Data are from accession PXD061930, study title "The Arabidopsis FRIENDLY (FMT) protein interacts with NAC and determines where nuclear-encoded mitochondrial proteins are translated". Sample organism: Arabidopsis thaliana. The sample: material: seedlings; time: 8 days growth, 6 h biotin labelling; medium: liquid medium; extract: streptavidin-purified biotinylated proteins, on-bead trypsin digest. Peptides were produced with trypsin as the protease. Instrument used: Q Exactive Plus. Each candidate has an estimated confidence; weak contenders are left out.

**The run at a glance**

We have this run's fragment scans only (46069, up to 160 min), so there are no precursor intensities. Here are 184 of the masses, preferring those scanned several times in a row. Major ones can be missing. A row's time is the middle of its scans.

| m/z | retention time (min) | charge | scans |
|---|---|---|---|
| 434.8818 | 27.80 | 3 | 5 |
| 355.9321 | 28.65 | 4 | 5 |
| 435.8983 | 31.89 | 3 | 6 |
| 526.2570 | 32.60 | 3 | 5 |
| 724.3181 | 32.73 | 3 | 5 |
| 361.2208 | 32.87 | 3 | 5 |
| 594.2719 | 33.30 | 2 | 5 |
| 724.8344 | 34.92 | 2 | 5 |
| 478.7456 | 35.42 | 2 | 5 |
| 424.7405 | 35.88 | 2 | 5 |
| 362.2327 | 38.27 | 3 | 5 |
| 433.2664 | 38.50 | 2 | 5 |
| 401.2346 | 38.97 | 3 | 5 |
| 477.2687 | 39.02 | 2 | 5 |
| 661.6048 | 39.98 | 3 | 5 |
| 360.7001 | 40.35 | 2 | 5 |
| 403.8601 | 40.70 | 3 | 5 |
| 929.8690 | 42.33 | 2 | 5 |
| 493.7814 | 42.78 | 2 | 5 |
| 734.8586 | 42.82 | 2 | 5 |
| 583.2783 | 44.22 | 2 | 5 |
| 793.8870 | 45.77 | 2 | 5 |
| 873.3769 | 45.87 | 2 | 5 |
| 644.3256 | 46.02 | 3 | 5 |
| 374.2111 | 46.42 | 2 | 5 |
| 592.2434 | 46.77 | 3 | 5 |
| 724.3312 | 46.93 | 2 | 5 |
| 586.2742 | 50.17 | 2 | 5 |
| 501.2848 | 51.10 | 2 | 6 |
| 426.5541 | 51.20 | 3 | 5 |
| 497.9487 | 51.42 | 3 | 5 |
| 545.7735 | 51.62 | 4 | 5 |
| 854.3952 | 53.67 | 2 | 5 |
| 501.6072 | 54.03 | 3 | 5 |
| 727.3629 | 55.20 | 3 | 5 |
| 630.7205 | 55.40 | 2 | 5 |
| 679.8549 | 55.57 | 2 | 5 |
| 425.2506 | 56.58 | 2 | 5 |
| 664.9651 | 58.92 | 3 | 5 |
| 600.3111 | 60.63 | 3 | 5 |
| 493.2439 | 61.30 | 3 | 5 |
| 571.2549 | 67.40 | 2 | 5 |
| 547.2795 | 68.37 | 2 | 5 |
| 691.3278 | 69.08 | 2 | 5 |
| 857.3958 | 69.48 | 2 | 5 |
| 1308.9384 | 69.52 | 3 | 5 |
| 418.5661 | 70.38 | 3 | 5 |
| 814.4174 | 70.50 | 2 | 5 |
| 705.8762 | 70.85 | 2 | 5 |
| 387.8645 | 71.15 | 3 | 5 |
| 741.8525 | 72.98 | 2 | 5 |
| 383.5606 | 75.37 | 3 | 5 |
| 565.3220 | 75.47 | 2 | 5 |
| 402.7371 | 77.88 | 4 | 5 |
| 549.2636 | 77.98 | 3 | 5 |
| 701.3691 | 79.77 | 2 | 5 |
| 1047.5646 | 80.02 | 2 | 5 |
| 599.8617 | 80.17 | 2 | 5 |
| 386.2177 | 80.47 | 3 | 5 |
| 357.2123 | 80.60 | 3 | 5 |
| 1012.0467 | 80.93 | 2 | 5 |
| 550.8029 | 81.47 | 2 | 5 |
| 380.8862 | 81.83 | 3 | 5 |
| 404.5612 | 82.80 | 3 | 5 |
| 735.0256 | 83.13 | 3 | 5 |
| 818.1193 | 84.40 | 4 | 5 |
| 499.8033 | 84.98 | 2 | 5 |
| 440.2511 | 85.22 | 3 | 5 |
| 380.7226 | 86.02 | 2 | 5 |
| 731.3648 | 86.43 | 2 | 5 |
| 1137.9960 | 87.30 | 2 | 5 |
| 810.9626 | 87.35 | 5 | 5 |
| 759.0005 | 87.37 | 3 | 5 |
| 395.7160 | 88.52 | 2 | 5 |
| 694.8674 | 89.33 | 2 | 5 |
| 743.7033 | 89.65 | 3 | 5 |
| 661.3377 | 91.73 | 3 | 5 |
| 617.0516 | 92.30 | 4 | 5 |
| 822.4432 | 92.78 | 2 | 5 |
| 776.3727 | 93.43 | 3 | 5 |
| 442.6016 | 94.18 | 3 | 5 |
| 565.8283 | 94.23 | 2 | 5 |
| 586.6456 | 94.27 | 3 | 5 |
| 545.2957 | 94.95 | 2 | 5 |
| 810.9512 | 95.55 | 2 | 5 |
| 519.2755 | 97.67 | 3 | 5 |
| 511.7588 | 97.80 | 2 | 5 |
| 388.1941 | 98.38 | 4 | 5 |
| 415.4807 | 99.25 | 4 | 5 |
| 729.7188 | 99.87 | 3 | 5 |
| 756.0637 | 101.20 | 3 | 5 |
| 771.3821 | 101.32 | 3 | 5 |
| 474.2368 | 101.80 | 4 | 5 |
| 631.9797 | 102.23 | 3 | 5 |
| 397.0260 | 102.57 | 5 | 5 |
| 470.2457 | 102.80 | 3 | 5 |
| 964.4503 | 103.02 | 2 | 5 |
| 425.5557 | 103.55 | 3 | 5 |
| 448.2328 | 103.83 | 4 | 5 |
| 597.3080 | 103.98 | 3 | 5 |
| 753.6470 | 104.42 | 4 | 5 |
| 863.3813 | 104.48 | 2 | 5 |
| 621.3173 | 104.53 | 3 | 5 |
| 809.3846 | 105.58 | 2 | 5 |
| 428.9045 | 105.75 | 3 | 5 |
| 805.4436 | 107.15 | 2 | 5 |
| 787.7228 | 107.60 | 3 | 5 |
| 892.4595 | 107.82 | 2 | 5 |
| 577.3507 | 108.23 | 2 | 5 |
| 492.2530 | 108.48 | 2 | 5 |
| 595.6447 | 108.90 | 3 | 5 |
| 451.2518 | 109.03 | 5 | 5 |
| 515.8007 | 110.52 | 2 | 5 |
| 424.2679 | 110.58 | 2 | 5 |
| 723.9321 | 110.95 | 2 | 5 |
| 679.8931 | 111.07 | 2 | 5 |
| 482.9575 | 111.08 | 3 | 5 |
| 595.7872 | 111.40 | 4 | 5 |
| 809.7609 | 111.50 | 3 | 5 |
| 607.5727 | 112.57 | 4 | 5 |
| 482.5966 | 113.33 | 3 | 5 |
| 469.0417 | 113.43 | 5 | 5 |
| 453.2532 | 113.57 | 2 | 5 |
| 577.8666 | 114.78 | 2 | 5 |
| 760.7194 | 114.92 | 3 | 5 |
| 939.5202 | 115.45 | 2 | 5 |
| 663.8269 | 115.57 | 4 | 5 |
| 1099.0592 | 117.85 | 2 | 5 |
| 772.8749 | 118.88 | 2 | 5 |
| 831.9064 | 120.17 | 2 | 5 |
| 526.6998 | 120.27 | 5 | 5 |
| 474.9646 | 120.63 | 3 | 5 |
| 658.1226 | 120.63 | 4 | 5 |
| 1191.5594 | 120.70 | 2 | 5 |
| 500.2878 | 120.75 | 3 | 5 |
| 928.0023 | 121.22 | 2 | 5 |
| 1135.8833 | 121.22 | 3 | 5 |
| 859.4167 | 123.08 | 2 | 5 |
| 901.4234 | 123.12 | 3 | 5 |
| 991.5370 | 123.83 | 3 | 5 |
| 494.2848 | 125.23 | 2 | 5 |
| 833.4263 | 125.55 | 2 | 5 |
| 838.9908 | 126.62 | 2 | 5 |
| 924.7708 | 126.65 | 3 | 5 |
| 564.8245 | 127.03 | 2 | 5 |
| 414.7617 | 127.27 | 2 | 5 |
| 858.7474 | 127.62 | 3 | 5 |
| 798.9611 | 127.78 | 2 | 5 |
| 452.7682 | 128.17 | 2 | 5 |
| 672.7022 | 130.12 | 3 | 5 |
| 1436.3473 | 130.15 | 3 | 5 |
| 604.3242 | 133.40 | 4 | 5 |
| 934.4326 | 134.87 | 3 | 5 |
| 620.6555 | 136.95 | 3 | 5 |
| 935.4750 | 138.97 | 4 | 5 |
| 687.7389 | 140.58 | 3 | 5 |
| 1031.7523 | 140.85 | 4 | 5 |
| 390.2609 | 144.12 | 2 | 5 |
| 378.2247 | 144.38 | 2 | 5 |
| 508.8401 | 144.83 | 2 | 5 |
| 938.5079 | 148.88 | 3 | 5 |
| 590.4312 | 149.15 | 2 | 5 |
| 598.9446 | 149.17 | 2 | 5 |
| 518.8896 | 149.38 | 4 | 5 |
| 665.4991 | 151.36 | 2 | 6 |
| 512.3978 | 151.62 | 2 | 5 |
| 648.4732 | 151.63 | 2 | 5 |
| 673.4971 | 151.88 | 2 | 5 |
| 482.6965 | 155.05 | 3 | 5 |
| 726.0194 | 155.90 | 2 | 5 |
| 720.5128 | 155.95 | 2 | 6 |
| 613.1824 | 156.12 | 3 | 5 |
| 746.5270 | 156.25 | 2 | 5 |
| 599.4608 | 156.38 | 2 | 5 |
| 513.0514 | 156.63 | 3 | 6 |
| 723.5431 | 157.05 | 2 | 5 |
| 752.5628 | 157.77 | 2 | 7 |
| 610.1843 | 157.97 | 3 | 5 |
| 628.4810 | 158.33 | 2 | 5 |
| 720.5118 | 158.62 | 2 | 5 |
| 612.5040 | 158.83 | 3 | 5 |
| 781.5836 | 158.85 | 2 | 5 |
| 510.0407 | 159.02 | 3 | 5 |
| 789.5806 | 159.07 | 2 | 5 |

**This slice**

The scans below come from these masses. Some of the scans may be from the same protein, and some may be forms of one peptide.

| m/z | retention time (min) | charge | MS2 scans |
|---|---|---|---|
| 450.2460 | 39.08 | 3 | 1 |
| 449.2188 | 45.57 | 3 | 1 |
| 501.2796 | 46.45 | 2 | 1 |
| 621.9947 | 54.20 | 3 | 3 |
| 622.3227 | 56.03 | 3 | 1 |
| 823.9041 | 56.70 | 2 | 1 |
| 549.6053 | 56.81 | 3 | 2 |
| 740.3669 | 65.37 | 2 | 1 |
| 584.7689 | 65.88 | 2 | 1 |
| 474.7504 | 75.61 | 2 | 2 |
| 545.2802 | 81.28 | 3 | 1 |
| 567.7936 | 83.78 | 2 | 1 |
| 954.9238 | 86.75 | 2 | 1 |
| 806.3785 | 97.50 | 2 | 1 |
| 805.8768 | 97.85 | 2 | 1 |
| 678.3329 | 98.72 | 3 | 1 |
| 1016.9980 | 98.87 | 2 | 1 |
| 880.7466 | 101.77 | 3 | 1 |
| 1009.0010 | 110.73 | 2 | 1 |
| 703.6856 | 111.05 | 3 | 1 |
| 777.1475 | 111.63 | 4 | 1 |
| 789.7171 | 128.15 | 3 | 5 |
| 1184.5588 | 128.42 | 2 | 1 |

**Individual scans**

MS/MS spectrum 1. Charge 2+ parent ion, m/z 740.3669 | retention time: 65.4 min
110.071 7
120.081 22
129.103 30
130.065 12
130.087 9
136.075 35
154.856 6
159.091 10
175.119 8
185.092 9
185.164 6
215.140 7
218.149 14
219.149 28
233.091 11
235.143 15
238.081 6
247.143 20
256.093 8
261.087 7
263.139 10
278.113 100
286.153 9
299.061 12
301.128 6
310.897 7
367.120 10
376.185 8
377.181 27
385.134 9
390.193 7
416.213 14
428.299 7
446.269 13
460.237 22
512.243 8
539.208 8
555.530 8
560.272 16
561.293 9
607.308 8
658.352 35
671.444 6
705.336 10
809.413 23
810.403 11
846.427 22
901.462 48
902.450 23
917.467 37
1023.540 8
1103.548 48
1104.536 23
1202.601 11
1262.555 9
Peak annotations: 129.103 -> y(1)-H2O+ | 130.087 -> y(1)-NH3+ | 136.075 -> immonium Y | 159.091 -> immonium W | 261.087 -> b(2)-NH3+ | 278.113 -> b(2)+ | 286.153 -> internal-VW | 377.181 -> b(3)+ | 446.269 -> y(4)+ | 512.243 -> internal-PN(deam)GNK | 561.293 -> y(5)+ | 658.352 -> y(6)+ | 846.427 -> y(8)+ | 917.467 -> y(9)+ | 1103.548 -> y(10)+ | 1202.601 -> y(11)+
Matches:
- YNVWASTPN(deam)GNKK	98%

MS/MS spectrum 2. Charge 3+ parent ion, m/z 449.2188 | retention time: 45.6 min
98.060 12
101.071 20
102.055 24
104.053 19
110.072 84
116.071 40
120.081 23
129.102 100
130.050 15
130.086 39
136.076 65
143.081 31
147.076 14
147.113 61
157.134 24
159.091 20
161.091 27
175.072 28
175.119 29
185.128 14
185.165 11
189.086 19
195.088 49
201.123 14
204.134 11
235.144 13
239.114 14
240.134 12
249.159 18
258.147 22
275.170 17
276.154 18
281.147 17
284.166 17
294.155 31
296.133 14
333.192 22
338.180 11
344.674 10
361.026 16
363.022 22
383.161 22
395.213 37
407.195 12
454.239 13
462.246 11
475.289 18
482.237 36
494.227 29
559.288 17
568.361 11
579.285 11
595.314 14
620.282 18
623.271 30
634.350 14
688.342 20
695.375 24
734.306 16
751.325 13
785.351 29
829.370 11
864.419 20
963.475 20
Peak annotations: 101.071 -> immonium Q | 102.055 -> immonium E | 104.053 -> immonium M | 110.072 -> immonium H | 129.102 -> y(1)-H2O+ | 130.086 -> y(1)-NH3+ | 147.113 -> y(1)+ | 161.091 -> a(2)+ | 189.086 -> b(2)+ | 258.147 -> y(2)-H2O+ | 276.154 -> y(2)+ | 294.155 -> internal-GHV | 296.133 -> internal-TGH | 383.161 -> b(4)+ | 407.195 -> y(3)+ | 454.239 -> a(5)+ | 482.237 -> b(5)+ | 494.227 -> y(4)+ | 579.285 -> y(10)++ | 595.314 -> b(6)+ | 623.271 -> y(5)+ | 734.306 -> y(6)-NH3+ | 751.325 -> y(6)+ | 864.419 -> y(7)+ | 963.475 -> y(8)+
Matches:
- STGHVIQESMEK	99%

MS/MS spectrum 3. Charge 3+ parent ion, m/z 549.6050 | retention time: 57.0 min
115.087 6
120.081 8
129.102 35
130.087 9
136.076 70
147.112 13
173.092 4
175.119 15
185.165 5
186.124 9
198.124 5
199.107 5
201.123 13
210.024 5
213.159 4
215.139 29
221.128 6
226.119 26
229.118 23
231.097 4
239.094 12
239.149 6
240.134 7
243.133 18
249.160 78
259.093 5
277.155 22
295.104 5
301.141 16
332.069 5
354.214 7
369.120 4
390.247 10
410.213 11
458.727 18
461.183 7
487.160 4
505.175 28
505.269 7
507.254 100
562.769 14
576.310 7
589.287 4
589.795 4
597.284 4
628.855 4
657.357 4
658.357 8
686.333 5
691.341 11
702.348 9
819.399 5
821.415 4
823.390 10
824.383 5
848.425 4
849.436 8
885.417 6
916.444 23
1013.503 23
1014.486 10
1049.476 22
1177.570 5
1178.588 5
Peak annotations: 136.076 -> immonium Y | 175.119 -> y(1)+ | 185.165 -> internal-IV-CO | 198.124 -> internal-PQ-CO | 201.123 -> internal-VE-CO | 213.159 -> internal-IV | 226.119 -> internal-PQ | 229.118 -> internal-VE | 231.097 -> internal-EE-CO | 249.160 -> a(2)+ | 259.093 -> internal-EE | 277.155 -> b(2)+ | 390.247 -> y(3)+ | 458.727 -> y(8)++ | 505.269 -> b(4)+ | 507.254 -> y(9)++ | 562.769 -> y(10)-H2O++ | 576.310 -> y(5)+ | 691.341 -> y(6)+ | 819.399 -> y(7)+ | 916.444 -> y(8)+ | 1013.503 -> y(9)+
Matches:
- YIVEEPPQDADSKR	99%

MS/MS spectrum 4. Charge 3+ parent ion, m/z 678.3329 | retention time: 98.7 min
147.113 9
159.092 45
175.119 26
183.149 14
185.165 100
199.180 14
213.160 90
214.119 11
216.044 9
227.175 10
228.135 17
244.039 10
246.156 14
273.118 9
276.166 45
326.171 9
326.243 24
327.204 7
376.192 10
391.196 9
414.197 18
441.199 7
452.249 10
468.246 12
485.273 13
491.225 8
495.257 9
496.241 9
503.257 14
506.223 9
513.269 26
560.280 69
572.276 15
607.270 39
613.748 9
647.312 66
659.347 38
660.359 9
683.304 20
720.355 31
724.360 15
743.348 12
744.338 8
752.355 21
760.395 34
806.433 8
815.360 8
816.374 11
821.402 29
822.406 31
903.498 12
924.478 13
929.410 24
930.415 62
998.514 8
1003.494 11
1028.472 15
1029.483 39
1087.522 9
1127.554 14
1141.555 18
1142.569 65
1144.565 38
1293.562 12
Peak annotations: 159.092 -> immonium W | 175.119 -> y(1)+ | 199.180 -> a(2)+ | 227.175 -> b(2)+ | 376.192 -> y(3)+ | 491.225 -> y(4)+ | 572.276 -> y(5)-H2O+ | 647.312 -> y(6)+ | 760.395 -> y(7)+ | 1003.494 -> y(9)+ | 1087.522 -> b(11)+
Matches:
- LISNVGM(ox)GNQGWIGVDNSR	90%
Another precursor seems to contribute: VLGYSITQSFNK, 2+, precursor 678.86. Ions: 147.113 -> y(1)+ | 213.160 -> b(2)+ | 495.257 -> y(4)+ | 724.360 -> y(6)+ | 924.478 -> y(8)+ | 1144.565 -> y(10)+

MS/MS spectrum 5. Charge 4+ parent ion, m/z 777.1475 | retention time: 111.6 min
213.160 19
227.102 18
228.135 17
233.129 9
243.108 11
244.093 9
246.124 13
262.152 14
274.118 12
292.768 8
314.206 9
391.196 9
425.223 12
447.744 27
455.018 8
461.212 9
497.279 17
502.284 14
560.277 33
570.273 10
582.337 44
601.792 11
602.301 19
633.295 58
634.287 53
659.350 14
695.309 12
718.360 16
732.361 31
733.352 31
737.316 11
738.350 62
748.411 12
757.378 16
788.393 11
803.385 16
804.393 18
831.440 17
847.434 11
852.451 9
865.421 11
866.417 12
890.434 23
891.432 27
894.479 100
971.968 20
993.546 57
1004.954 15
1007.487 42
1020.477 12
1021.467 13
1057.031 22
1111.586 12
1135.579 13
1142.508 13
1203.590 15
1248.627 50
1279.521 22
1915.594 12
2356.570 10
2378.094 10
Peak annotations: 228.135 -> internal-AGV | 425.223 -> y(3)+ | 447.744 -> b(9)++ | 497.279 -> b(10)++ | 582.337 -> b(5)+ | 738.350 -> y(6)+ | 748.411 -> b(7)-H2O+ | 788.393 -> b(16)-NH3++ | 865.421 -> b(17)++ | 894.479 -> b(9)+ | 971.968 -> y(18)++ | 993.546 -> b(10)+ | 1007.487 -> y(19)++ | 1057.031 -> b(21)++ | 1248.627 -> y(12)+
Matches:
- RQPSLPSAGVVAGENEHKPASAALPTDFMK	90%

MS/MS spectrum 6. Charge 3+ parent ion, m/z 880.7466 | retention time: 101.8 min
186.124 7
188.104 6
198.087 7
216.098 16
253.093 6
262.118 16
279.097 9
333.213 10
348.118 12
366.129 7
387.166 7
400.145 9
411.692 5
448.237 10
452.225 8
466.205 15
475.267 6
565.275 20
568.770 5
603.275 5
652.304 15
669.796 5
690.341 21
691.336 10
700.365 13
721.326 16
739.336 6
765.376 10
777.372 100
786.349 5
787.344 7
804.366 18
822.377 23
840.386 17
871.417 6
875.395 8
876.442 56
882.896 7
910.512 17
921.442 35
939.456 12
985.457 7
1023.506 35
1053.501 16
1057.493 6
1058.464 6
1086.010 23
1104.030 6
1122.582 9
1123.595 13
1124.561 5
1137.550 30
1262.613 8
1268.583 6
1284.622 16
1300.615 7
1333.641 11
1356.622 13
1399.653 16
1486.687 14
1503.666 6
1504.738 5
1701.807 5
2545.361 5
Peak annotations: 186.124 -> a(2)+ | 188.104 -> internal-NT-CO | 198.087 -> internal-NT-H2O | 216.098 -> internal-NT | 253.093 -> internal-HD | 262.118 -> internal-FN | 333.213 -> y(3)+ | 411.692 -> b(8)-H2O++ | 448.237 -> y(4)+ | 466.205 -> b(4)+ | 565.275 -> b(5)+ | 568.770 -> b(11)-H2O++ | 652.304 -> b(6)+ | 669.796 -> b(13)-H2O++ | 690.341 -> y(6)+ | 721.326 -> b(7)-H2O+ | 739.336 -> b(7)+ | 777.372 -> y(7)+ | 822.377 -> b(8)-H2O+ | 840.386 -> b(8)+ | 876.442 -> y(8)+ | 882.896 -> b(16)++ | 921.442 -> b(9)-H2O+ | 939.456 -> b(9)+ | 1023.506 -> y(9)+ | 1053.501 -> b(10)+ | 1137.550 -> y(10)+ | 1284.622 -> y(11)+ | 1356.622 -> b(13)+ | 1399.653 -> y(12)+ | 1486.687 -> y(13)+ | 1503.666 -> b(14)+
Matches:
- NVHDVSSTVNTSDFNFVSNQDSVK	99%

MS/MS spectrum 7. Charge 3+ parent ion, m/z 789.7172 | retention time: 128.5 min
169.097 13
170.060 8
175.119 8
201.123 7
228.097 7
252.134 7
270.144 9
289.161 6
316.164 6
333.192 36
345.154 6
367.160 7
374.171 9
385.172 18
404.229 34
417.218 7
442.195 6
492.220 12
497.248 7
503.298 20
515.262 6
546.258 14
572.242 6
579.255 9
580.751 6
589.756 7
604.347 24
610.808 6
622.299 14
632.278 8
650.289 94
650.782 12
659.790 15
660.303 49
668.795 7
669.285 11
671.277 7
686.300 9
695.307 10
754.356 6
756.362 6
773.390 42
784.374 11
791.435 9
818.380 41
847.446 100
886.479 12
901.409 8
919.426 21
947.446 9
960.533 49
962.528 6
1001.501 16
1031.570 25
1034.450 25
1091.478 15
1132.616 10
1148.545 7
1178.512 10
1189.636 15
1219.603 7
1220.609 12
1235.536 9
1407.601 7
Peak annotations: 169.097 -> b(2)-H2O+ | 175.119 -> y(1)+ | 289.161 -> y(2)+ | 417.218 -> y(3)+ | 546.258 -> y(4)+ | 660.303 -> y(5)+ | 756.362 -> y(6)-NH3+ | 773.390 -> y(6)+ | 784.374 -> b(9)+ | 886.479 -> y(7)+ | 947.446 -> b(10)+ | 1001.501 -> y(8)+
Matches:
- VSDPSLGGAYNGTFDILNEQNR	90%

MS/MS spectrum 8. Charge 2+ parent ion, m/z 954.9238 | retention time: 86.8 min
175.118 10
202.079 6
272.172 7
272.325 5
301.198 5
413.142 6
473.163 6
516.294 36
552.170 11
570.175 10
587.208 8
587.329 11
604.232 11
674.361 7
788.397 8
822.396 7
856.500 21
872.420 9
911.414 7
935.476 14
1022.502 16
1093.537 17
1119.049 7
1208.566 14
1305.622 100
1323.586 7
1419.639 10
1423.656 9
Peak annotations: 175.118 -> y(1)+ | 272.172 -> y(2)+ | 473.163 -> b(5)-NH3+ | 516.294 -> y(4)+ | 587.208 -> b(6)-NH3+ | 587.329 -> y(5)+ | 604.232 -> b(6)+ | 674.361 -> y(6)+ | 788.397 -> y(7)+ | 911.414 -> y(17)++ | 935.476 -> y(8)+ | 1022.502 -> y(9)+ | 1093.537 -> y(10)+ | 1208.566 -> y(11)+ | 1305.622 -> y(12)+
Matches:
- SSSNNNPDASFNSAPFPR	99%

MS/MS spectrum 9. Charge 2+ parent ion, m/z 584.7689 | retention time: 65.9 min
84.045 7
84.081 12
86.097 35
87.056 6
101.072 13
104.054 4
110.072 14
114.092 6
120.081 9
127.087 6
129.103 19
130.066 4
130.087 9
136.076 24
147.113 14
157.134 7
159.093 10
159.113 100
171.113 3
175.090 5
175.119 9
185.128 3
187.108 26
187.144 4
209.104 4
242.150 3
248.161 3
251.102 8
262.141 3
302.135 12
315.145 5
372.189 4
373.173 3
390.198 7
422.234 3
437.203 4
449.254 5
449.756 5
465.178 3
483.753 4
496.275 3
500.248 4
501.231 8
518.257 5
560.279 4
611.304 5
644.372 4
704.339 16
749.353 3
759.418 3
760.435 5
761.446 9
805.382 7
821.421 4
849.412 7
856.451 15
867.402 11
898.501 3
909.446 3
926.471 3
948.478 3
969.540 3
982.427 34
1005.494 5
Peak annotations: 84.045 -> immonium Q-NH3 | 84.081 -> immonium K-NH3 | 101.072 -> immonium Q | 129.103 -> y(1)-H2O+ | 130.087 -> y(1)-NH3+ | 136.076 -> immonium Y | 147.113 -> y(1)+ | 159.093 -> immonium W | 159.113 -> a(2)+ | 187.108 -> b(2)+ | 262.141 -> y(2)+ | 302.135 -> b(3)+ | 315.145 -> internal-WQ | 372.189 -> y(3)-H2O+ | 373.173 -> y(3)-NH3+ | 390.198 -> y(3)+ | 465.178 -> internal-DYW | 500.248 -> y(4)-H2O+ | 501.231 -> y(4)-NH3+ | 518.257 -> y(4)+ | 704.339 -> y(5)+ | 867.402 -> y(6)+ | 982.427 -> y(7)+
Matches:
- SVDYWQQDK	99%

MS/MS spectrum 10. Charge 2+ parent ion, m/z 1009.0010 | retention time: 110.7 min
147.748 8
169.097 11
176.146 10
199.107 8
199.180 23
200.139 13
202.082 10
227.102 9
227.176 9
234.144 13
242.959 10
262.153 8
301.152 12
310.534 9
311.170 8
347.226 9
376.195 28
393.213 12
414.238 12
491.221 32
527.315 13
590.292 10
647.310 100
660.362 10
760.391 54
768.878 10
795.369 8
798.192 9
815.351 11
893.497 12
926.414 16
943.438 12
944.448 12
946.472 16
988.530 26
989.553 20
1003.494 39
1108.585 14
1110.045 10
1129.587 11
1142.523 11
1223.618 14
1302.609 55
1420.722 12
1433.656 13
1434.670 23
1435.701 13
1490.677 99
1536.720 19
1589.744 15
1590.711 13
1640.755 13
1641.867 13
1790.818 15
Relative to scan 4, the neutral mass is about 15.99 Da lighter. Recurring here: scan 4's b(2)+, y(3)+, y(4)+, y(6)+, y(7)+ and y(9)+.
Peak annotations: 199.180 -> a(2)+ | 202.082 -> internal-SN | 227.176 -> b(2)+ | 262.153 -> y(2)+ | 301.152 -> internal-SNV | 376.195 -> y(3)+ | 491.221 -> y(4)+ | 527.315 -> b(5)+ | 590.292 -> y(5)+ | 647.310 -> y(6)+ | 760.391 -> y(7)+ | 795.369 -> y(15)++ | 943.438 -> y(18)-H2O++ | 946.472 -> y(8)+ | 1003.494 -> y(9)+ | 1302.609 -> y(12)+ | 1433.656 -> y(13)+ | 1434.670 -> y(13)+ M+1 | 1490.677 -> y(14)+ | 1589.744 -> y(15)+ | 1790.818 -> y(17)+
Matches:
- LISNVGMGNQGWIGVDNSR	99%

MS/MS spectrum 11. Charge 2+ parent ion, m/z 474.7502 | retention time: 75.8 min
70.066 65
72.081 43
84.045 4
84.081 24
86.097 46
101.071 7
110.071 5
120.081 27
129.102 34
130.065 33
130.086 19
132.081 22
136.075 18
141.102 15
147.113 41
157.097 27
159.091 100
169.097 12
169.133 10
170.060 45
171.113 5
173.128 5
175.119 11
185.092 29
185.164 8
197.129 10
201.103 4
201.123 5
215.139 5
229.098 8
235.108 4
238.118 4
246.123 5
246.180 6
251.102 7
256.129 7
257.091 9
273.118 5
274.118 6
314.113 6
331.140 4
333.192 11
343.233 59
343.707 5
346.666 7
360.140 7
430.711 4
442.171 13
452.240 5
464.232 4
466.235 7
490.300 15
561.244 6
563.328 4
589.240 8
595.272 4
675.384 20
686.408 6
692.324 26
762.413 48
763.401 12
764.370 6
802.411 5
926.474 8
Peak annotations: 70.066 -> immonium P | 72.081 -> immonium V | 84.045 -> immonium Q-NH3 | 84.081 -> immonium K-NH3 | 101.071 -> immonium Q | 120.081 -> immonium F | 129.102 -> y(1)-H2O+ | 130.086 -> y(1)-NH3+ | 147.113 -> y(1)+ | 159.091 -> immonium W | 169.133 -> internal-PV-CO | 197.129 -> internal-PV | 246.123 -> a(2)+ | 246.180 -> y(2)+ | 273.118 -> internal-SGQ | 274.118 -> b(2)+ | 331.140 -> b(3)+ | 343.233 -> y(3)+ | 442.171 -> b(4)-NH3+ | 466.235 -> prec-NH3++ | 490.300 -> y(4)+ | 589.240 -> b(5)-NH3+ | 675.384 -> y(6)+ | 762.413 -> y(7)+
Matches:
- WSGQFPVK	99%

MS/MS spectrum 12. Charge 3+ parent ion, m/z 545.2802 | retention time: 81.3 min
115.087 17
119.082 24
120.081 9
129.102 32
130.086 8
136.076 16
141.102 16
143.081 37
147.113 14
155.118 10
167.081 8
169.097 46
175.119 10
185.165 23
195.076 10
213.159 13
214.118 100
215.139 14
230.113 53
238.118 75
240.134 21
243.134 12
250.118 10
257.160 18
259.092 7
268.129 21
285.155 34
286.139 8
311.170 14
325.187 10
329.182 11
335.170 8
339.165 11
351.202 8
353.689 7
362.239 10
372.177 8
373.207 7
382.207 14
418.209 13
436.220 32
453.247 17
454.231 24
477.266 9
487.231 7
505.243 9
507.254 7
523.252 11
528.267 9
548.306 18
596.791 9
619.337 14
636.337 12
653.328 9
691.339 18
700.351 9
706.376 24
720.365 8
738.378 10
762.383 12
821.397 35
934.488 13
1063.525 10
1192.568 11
Peak annotations: 129.102 -> y(1)-H2O+ | 130.086 -> y(1)-NH3+ | 147.113 -> y(1)+ | 230.113 -> b(2)+ | 311.170 -> b(3)-H2O+ | 329.182 -> b(3)+ | 353.689 -> y(7)++ | 362.239 -> y(3)+ | 372.177 -> internal-LEE | 477.266 -> y(4)+ | 548.306 -> y(5)+ | 596.791 -> y(11)++ | 619.337 -> y(6)+ | 653.328 -> y(12)++ | 700.351 -> b(6)+ | 706.376 -> y(7)+ | 821.397 -> y(8)+ | 934.488 -> y(9)+ | 1063.525 -> y(10)+ | 1192.568 -> y(11)+
Matches:
- TQVLEELDSAADSKK	99%

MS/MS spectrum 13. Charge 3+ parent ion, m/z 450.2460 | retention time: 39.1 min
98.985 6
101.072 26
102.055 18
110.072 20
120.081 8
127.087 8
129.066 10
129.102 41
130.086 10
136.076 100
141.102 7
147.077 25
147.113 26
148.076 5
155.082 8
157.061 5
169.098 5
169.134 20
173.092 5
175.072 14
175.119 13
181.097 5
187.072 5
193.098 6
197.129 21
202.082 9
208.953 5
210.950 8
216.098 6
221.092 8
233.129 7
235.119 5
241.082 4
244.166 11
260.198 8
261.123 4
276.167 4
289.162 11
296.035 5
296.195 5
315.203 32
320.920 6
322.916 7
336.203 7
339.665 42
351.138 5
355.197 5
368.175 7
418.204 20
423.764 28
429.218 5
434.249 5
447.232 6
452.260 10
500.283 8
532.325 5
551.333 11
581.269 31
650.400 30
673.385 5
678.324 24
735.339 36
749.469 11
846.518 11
Peak annotations: 101.072 -> immonium Q | 102.055 -> immonium E | 110.072 -> immonium H | 129.102 -> y(1)-H2O+ | 130.086 -> y(1)-NH3+ | 147.077 -> a(2)+ | 147.113 -> y(1)+ | 157.061 -> b(2)-H2O+ | 175.072 -> b(2)+ | 276.167 -> y(5)++ | 296.195 -> internal-PVV | 315.203 -> y(3)+ | 336.203 -> internal-VVH | 423.764 -> y(8)++ | 434.249 -> y(4)-H2O+ | 452.260 -> y(4)+ | 532.325 -> internal-PVVVH | 551.333 -> y(5)+ | 650.400 -> y(6)+ | 749.469 -> y(7)+ | 846.518 -> y(8)+
Matches:
- SSQEAPVVVHPAK	99%
Another precursor seems to contribute: YGPYENR, 2+, precursor 449.71. Ions: 175.119 -> y(1)+ | 221.092 -> b(2)+ | 289.162 -> y(2)+ | 418.204 -> y(3)+ | 581.269 -> y(4)+ | 678.324 -> y(5)+ | 735.339 -> y(6)+

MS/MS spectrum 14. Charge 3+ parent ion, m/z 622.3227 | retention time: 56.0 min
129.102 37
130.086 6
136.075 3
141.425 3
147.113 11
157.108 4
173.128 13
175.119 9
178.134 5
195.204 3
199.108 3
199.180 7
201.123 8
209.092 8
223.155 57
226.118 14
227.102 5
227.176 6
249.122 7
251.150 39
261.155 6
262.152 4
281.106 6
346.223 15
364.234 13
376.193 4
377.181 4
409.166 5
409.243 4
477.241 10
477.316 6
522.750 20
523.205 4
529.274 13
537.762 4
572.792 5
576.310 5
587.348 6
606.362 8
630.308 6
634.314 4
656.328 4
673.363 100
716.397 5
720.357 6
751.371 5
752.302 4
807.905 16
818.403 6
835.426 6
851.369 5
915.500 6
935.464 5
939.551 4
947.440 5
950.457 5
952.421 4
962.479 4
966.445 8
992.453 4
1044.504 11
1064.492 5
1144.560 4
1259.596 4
Peak annotations: 157.108 -> y(1)-H2O+ | 173.128 -> internal-VT-CO | 175.119 -> y(1)+ | 199.180 -> internal-II-CO | 201.123 -> internal-VT | 223.155 -> a(2)+ | 227.176 -> internal-II | 251.150 -> b(2)+ | 262.152 -> y(2)+ | 346.223 -> b(3)-H2O+ | 364.234 -> b(3)+ | 376.193 -> y(3)+ | 477.241 -> y(4)+ | 477.316 -> b(4)+ | 572.792 -> y(10)++ | 576.310 -> y(5)+ | 606.362 -> b(5)+ | 630.308 -> y(11)++ | 656.328 -> y(6)-NH3+ | 673.363 -> y(6)+ | 751.371 -> y(13)++ | 807.905 -> y(14)++ | 818.403 -> b(7)-NH3+ | 835.426 -> b(7)+ | 915.500 -> y(8)+ | 950.457 -> b(8)+ | 1064.492 -> b(9)+ | 1144.560 -> y(10)+ | 1259.596 -> y(11)+
Matches:
- HIILEN(deam)NDNKPVTNSR	90%
- HIILENN(deam)DNKPVTNSR	10%
Localization is not certain.

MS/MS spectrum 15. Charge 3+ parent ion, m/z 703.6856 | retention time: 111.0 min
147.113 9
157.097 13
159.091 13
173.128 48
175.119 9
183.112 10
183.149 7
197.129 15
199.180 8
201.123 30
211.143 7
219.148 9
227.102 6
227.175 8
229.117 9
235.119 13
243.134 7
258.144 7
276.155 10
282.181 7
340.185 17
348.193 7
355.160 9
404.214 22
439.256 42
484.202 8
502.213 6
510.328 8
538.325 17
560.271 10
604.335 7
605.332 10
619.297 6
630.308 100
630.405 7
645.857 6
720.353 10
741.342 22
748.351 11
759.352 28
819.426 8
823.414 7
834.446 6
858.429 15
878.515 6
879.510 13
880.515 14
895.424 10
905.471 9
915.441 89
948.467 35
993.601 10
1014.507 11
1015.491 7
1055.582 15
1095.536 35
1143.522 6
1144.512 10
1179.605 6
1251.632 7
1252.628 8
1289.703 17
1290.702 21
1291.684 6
Peak annotations: 147.113 -> y(1)+ | 157.097 -> internal-VG | 173.128 -> a(2)+ | 183.112 -> b(2)-H2O+ | 201.123 -> b(2)+ | 227.102 -> internal-EP | 229.117 -> internal-VE | 258.144 -> y(2)-H2O+ | 276.155 -> y(2)+ | 348.193 -> b(3)+ | 355.160 -> internal-PEGA | 404.214 -> y(4)+ | 484.202 -> internal-PEGAE | 605.332 -> b(5)+ | 630.308 -> y(6)+ | 720.353 -> b(6)+ | 741.342 -> y(7)-H2O+ | 759.352 -> y(7)+ | 819.426 -> b(7)+ | 915.441 -> y(9)+ | 948.467 -> b(8)+ | 1014.507 -> y(10)+ | 1095.536 -> b(9)+ | 1251.632 -> b(11)+ | 1252.628 -> b(11)+ M+1
Matches:
- SLFEKDVEFVGVEPEGAEK	99%

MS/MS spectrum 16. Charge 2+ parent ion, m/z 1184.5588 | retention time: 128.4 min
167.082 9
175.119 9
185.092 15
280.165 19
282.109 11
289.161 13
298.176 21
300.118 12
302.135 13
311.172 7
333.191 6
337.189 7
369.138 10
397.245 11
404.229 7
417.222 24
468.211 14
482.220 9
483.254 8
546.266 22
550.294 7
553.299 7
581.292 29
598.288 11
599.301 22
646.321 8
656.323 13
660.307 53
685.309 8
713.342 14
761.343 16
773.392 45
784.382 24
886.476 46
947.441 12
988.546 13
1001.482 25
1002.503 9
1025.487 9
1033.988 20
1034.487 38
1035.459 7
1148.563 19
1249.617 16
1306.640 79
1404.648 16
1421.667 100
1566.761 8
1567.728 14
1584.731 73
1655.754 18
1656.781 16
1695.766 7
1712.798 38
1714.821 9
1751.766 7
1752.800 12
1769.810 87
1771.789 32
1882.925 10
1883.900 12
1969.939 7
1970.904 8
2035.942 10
Against scan 7, this peptide measures about 0.97 Da heavier. Shared peaks include that scan's y(1)+, y(2)+, y(3)+, y(4)+, y(5)+, y(6)+, y(7)+ and y(8)+.
Peak annotations: 167.082 -> internal-PS-H2O | 175.119 -> y(1)+ | 185.092 -> internal-PS | 280.165 -> internal-PSL-H2O | 282.109 -> internal-SDP-H2O | 289.161 -> y(2)+ | 298.176 -> internal-PSL | 300.118 -> internal-SDP | 302.135 -> b(3)+ | 417.222 -> y(3)+ | 468.211 -> b(5)-H2O+ | 483.254 -> internal-PSLGGA | 546.266 -> y(4)+ | 581.292 -> b(6)-H2O+ | 599.301 -> b(6)+ | 656.323 -> b(7)+ | 660.307 -> y(5)+ | 713.342 -> b(8)+ | 773.392 -> y(6)+ | 784.382 -> b(9)+ | 886.476 -> y(7)+ | 947.441 -> b(10)+ | 1001.482 -> y(8)+ | 1025.487 -> y(19)-NH3++ | 1033.988 -> y(19)++ | 1034.487 -> y(19)++ M+1 | 1148.563 -> y(9)+ | 1249.617 -> y(10)+ | 1306.640 -> y(11)+ | 1404.648 -> y(12)-NH3+ | 1421.667 -> y(12)+ | 1567.728 -> y(13)-NH3+ | 1584.731 -> y(13)+ | 1655.754 -> y(14)+ | 1695.766 -> y(15)-NH3+ | 1712.798 -> y(15)+ | 1751.766 -> y(16)-H2O+ | 1752.800 -> y(16)-NH3+ | 1769.810 -> y(16)+ | 1882.925 -> y(17)+ | 1969.939 -> y(18)+
Matches:
- VSDPSLGGAYN(deam)GTFDILNEQNR	99%

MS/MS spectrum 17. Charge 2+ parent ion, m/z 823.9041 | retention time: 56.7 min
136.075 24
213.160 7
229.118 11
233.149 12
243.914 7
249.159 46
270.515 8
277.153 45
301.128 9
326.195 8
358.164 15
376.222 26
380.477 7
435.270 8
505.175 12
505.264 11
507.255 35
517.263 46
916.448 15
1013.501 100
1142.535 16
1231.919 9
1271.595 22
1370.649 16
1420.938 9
Same neutral mass as scan 3, in a different charge state and at about the same time. The peaks in common include scan 3's b(2)+, b(4)+, y(8)+, y(9)+ and y(9)++.
Peak annotations: 136.075 -> immonium Y | 213.160 -> internal-IV | 229.118 -> internal-VE | 249.159 -> a(2)+ | 277.153 -> b(2)+ | 376.222 -> b(3)+ | 505.264 -> b(4)+ | 507.255 -> y(9)++ | 916.448 -> y(8)+ | 1013.501 -> y(9)+ | 1142.535 -> b(10)+ | 1271.595 -> y(11)+ | 1370.649 -> y(12)+
Matches:
- YIVEEPPQDADSKR	90%

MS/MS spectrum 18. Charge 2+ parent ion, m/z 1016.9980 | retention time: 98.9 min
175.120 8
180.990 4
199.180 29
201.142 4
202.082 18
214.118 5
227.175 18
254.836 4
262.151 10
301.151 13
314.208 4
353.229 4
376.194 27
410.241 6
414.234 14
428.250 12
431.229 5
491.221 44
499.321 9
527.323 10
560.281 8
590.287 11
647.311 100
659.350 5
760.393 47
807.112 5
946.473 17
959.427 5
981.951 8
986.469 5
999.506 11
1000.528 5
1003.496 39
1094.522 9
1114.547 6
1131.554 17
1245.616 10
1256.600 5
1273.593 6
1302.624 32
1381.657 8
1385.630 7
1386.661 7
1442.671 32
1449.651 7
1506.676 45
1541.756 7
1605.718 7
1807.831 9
Same neutral mass as scan 4, at another charge and at about the same time. Shared peaks include scan 4's b(2)+, y(1)+, y(3)+, y(4)+, y(6)+, y(7)+ and y(9)+.
Peak annotations: 175.120 -> y(1)+ | 199.180 -> a(2)+ | 202.082 -> internal-SN | 214.118 -> internal-NV | 227.175 -> b(2)+ | 262.151 -> y(2)+ | 301.151 -> internal-SNV | 314.208 -> b(3)+ | 376.194 -> y(3)+ | 410.241 -> b(4)-H2O+ | 414.234 -> internal-ISNV | 428.250 -> b(4)+ | 491.221 -> y(4)+ | 499.321 -> a(5)+ | 527.323 -> b(5)+ | 590.287 -> y(5)+ | 647.311 -> y(6)+ | 760.393 -> y(7)+ | 946.473 -> y(8)+ | 986.469 -> y(9)-NH3+ | 1003.496 -> y(9)+ | 1131.554 -> y(10)+ | 1273.593 -> b(12)+ | 1302.624 -> y(12)+ | 1442.671 -> y(14)-CH4SO+ | 1449.651 -> y(13)+ | 1506.676 -> y(14)+
Matches:
- LISNVGM(ox)GNQGWIGVDNSR	99%

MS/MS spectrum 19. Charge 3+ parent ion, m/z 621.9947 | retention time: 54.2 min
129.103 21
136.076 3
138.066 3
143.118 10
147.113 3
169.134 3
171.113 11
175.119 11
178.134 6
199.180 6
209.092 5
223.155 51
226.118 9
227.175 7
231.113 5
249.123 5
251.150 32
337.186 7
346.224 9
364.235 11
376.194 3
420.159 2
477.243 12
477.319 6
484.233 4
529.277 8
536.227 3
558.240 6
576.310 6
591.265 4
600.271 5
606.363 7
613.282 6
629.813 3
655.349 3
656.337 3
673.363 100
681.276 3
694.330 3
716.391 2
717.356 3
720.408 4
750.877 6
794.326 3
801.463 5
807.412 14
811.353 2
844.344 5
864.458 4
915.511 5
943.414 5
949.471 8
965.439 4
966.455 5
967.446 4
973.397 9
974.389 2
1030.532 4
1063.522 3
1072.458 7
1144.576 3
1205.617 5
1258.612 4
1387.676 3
Relative to scan 14, this peptide measures about 0.98 Da lighter. The peaks in common include that scan's b(5)+, y(1)+, y(3)+, y(4)+, y(5)+, y(6)+, y(8)+ and y(10)+. Moved by the same mass, divided by the ion's charge: scan 14's b(8)+ to 949.471, b(9)+ to 1063.522, y(11)+ to 1258.612, y(11)++ to 629.813, y(13)++ to 750.877.
Peak annotations: 175.119 -> y(1)+ | 199.180 -> internal-II-CO | 223.155 -> a(2)+ | 227.175 -> internal-II | 251.150 -> b(2)+ | 337.186 -> y(6)++ | 346.224 -> b(3)-H2O+ | 364.235 -> b(3)+ | 376.194 -> y(3)+ | 477.243 -> y(4)+ | 477.319 -> b(4)+ | 576.310 -> y(5)+ | 606.363 -> b(5)+ | 629.813 -> y(11)++ | 655.349 -> y(6)-H2O+ | 656.337 -> y(6)-NH3+ | 673.363 -> y(6)+ | 694.330 -> y(12)++ | 720.408 -> b(6)+ | 750.877 -> y(13)++ | 801.463 -> y(7)+ | 807.412 -> y(14)++ | 915.511 -> y(8)+ | 949.471 -> b(8)+ | 1030.532 -> y(9)+ | 1063.522 -> b(9)+ | 1144.576 -> y(10)+ | 1258.612 -> y(11)+ | 1387.676 -> y(12)+
Matches:
- HIILENNDNKPVTNSR	99%

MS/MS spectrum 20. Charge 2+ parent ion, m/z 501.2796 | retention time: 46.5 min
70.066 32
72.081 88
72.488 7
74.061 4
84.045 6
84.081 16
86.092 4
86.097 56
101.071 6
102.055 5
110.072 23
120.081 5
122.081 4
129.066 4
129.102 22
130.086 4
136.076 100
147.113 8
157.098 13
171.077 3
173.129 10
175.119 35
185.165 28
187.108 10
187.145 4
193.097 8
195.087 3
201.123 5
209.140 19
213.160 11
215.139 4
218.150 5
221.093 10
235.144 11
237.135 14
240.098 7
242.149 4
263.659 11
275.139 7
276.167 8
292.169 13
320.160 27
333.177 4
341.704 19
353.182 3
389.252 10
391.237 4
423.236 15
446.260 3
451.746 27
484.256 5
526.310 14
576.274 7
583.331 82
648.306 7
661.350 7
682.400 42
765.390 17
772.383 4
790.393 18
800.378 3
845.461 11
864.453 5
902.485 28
Peak annotations: 72.081 -> immonium V | 74.061 -> immonium T | 86.097 -> immonium L/I | 110.072 -> immonium H | 129.102 -> a(2)+ | 136.076 -> immonium Y | 157.098 -> b(2)+ | 175.119 -> y(1)+ | 187.145 -> internal-IT-CO | 193.097 -> internal-GY-CO | 195.087 -> internal-GH | 215.139 -> internal-IT | 221.093 -> internal-GY | 263.659 -> y(4)++ | 276.167 -> y(2)+ | 292.169 -> y(5)++ | 320.160 -> b(3)+ | 341.704 -> y(6)++ | 389.252 -> y(3)+ | 423.236 -> y(7)++ | 451.746 -> y(8)++ | 526.310 -> y(4)+ | 583.331 -> y(5)+ | 682.400 -> y(6)+ | 845.461 -> y(7)+ | 902.485 -> y(8)+
Matches:
- VGYVGHITR	99%

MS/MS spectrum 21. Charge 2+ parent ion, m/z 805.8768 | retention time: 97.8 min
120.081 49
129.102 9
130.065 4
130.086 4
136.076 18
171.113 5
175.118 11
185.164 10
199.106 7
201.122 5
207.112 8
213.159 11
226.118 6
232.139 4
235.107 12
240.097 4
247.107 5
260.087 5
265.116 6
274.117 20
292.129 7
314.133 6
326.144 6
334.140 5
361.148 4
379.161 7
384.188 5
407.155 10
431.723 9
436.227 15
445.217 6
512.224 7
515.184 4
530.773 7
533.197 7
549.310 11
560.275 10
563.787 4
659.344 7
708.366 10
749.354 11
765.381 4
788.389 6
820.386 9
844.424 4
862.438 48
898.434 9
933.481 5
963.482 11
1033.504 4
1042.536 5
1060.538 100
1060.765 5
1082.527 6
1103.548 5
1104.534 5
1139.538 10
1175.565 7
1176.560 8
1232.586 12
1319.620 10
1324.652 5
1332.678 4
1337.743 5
Peak annotations: 120.081 -> immonium F | 171.113 -> internal-IG | 175.118 -> y(1)+ | 199.106 -> internal-PT | 207.112 -> internal-SF-CO | 232.139 -> y(2)+ | 235.107 -> internal-SF | 260.087 -> internal-SGD | 274.117 -> b(3)-H2O+ | 292.129 -> b(3)+ | 314.133 -> internal-DPT | 361.148 -> b(4)-H2O+ | 379.161 -> b(4)+ | 407.155 -> internal-FSGD | 431.723 -> y(8)++ | 436.227 -> y(4)+ | 530.773 -> y(10)++ | 533.197 -> b(6)-H2O+ | 549.310 -> y(5)+ | 765.381 -> y(7)+ | 844.424 -> y(8)-H2O+ | 862.438 -> y(8)+ | 963.482 -> y(9)+ | 1042.536 -> y(10)-H2O+ | 1060.538 -> y(10)+ | 1175.565 -> y(11)+ | 1176.560 -> y(11)+ M+1 | 1232.586 -> y(12)+ | 1319.620 -> y(13)+
Matches:
- GSFSGDPTPSEIGFGR	99%

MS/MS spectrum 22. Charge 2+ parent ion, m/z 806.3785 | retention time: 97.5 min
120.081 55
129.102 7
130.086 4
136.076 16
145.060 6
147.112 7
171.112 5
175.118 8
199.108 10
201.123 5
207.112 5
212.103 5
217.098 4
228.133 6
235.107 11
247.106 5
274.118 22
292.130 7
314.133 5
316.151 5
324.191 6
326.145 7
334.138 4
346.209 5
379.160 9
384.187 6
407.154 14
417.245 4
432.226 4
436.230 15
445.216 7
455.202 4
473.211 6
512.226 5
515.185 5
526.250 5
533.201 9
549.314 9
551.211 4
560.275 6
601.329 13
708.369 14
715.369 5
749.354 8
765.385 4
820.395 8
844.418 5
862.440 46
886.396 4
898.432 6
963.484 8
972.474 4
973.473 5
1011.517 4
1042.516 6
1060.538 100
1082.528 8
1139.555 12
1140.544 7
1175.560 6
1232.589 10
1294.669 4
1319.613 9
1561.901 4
Peak annotations: 120.081 -> immonium F | 145.060 -> b(2)+ | 171.112 -> internal-IG | 175.118 -> y(1)+ | 199.108 -> internal-PT | 207.112 -> internal-SF-CO | 217.098 -> internal-SF-H2O | 235.107 -> internal-SF | 274.118 -> b(3)-H2O+ | 292.130 -> b(3)+ | 314.133 -> internal-DPT | 379.160 -> b(4)+ | 407.154 -> internal-FSGD | 436.230 -> y(4)+ | 533.201 -> b(6)-H2O+ | 549.314 -> y(5)+ | 551.211 -> b(6)+ | 765.385 -> y(7)+ | 844.418 -> y(8)-H2O+ | 862.440 -> y(8)+ | 963.484 -> y(9)+ | 1042.516 -> y(10)-H2O+ | 1060.538 -> y(10)+ | 1175.560 -> y(11)+ | 1232.589 -> y(12)+ | 1319.613 -> y(13)+
Matches:
- GSFSGDPTPSEIGFGR selected as M+1	99%

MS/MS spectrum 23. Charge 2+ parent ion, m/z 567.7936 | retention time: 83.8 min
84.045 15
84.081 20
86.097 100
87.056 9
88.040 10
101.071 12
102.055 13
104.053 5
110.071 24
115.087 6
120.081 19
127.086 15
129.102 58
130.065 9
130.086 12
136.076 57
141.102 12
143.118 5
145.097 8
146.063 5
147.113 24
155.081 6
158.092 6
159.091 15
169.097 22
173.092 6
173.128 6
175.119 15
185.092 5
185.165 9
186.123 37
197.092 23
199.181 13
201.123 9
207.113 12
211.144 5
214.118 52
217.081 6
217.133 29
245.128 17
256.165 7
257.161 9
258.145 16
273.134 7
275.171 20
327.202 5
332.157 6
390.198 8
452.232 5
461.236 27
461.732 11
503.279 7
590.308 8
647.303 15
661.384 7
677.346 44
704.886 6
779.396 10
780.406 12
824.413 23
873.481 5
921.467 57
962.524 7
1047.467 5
Peak annotations: 84.045 -> immonium Q-NH3 | 84.081 -> immonium K-NH3 | 86.097 -> immonium L/I | 87.056 -> immonium N | 88.040 -> immonium D | 101.071 -> immonium Q | 120.081 -> immonium F | 129.102 -> y(1)-H2O+ | 130.086 -> y(1)-NH3+ | 147.113 -> y(1)+ | 173.128 -> internal-SL-CO | 186.123 -> a(2)+ | 197.092 -> b(2)-NH3+ | 201.123 -> internal-SL | 214.118 -> b(2)+ | 217.133 -> internal-PF-CO | 245.128 -> internal-PF | 257.161 -> y(2)-H2O+ | 258.145 -> y(2)-NH3+ | 275.171 -> y(2)+ | 332.157 -> internal-PFS | 390.198 -> y(3)+ | 452.232 -> y(8)-H2O++ | 461.236 -> y(8)++ | 503.279 -> y(4)+ | 590.308 -> y(5)+ | 647.303 -> internal-PFSSLD | 677.346 -> y(6)+ | 824.413 -> y(7)+ | 921.467 -> y(8)+
Matches:
- VNPFSSLDQK	99%

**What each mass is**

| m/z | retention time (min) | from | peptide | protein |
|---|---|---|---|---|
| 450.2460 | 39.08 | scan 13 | SSQEAPVVVHPAK | YTH domain-containing family protein (A0A384LL64) |
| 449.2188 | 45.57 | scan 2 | STGHVIQESMEK | Uncharacterized protein At5g12430 (Q94CJ9) |
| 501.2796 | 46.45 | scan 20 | VGYVGHITR | SIT4 phosphatase-associated family protein (A0A178WMU8) |
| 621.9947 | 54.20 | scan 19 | HIILENNDNKPVTNSR | YTH domain-containing family protein (A0A384LL64) |
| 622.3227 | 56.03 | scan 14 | HIILEN(deam)NDNKPVTNSR (site uncertain) | YTH domain-containing family protein (A0A384LL64) |
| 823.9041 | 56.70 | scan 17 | YIVEEPPQDADSKR | SIT4 phosphatase-associated family protein (A0A178WMU8) |
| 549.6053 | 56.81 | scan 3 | YIVEEPPQDADSKR | SIT4 phosphatase-associated family protein (A0A178WMU8) |
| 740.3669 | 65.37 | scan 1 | YNVWASTPN(deam)GNKK | YTH domain-containing family protein (A0A384LL64) (or a close relative) |
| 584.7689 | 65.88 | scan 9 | SVDYWQQDK | YTH domain-containing family protein (A0A384LL64) |
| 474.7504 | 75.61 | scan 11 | WSGQFPVK | YTH domain-containing family protein (A0A384LL64) |
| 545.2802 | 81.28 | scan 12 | TQVLEELDSAADSKK | YTH domain-containing family protein (A0A384LL64) |
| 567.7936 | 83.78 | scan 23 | VNPFSSLDQK | Uncharacterized protein At5g12430 (Q94CJ9) |
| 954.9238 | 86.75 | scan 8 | SSSNNNPDASFNSAPFPR | Uncharacterized protein At5g12430 (Q94CJ9) |
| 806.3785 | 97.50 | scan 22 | GSFSGDPTPSEIGFGR selected as M+1 | Uncharacterized protein At5g12430 (Q94CJ9) |
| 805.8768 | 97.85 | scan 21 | GSFSGDPTPSEIGFGR | Uncharacterized protein At5g12430 (Q94CJ9) |
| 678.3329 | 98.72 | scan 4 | LISNVGM(ox)GNQGWIGVDNSR | YTH domain-containing family protein (A0A384LL64) |
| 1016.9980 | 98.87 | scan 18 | LISNVGM(ox)GNQGWIGVDNSR | YTH domain-containing family protein (A0A384LL64) |
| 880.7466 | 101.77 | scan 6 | NVHDVSSTVNTSDFNFVSNQDSVK | Uncharacterized protein At5g12430 (Q94CJ9) |
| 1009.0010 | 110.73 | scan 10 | LISNVGMGNQGWIGVDNSR | YTH domain-containing family protein (A0A384LL64) |
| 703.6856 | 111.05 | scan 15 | SLFEKDVEFVGVEPEGAEK | SIT4 phosphatase-associated family protein (A0A178WMU8) |
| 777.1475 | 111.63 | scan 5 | RQPSLPSAGVVAGENEHKPASAALPTDFMK | YTH domain-containing family protein (A0A384LL64) |
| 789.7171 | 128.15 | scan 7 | VSDPSLGGAYNGTFDILNEQNR | YTH domain-containing family protein (A0A384LL64) |
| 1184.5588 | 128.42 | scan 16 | VSDPSLGGAYN(deam)GTFDILNEQNR | YTH domain-containing family protein (A0A384LL64) |

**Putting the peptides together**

- Scans 1, 4, 5, 7, 9, 10, 11, 12, 13, 14, 16, 18 and 19: 9 peptides of YTH domain-containing family protein (At3g13060, A0A384LL64). These scans cover residues 40-52, 307-325, 330-351, 360-374, 417-429, 473-489, 503-518 and 565-594 of its 634 residues. 1 of the peptides could also come from a close relative.
- Scans 2, 6, 8, 21, 22 and 23: 5 peptides of Uncharacterized protein At5g12430 (Q94CJ9). These scans cover residues 17-34, 77-92, 182-193, 282-305 and 318-327 of its 1187 residues.
- Scans 3, 15, 17 and 20: 3 peptides of SIT4 phosphatase-associated family protein (AXX17_At1g07730, A0A178WMU8). These scans cover residues 61-74, 440-448 and 743-761 of its 816 residues.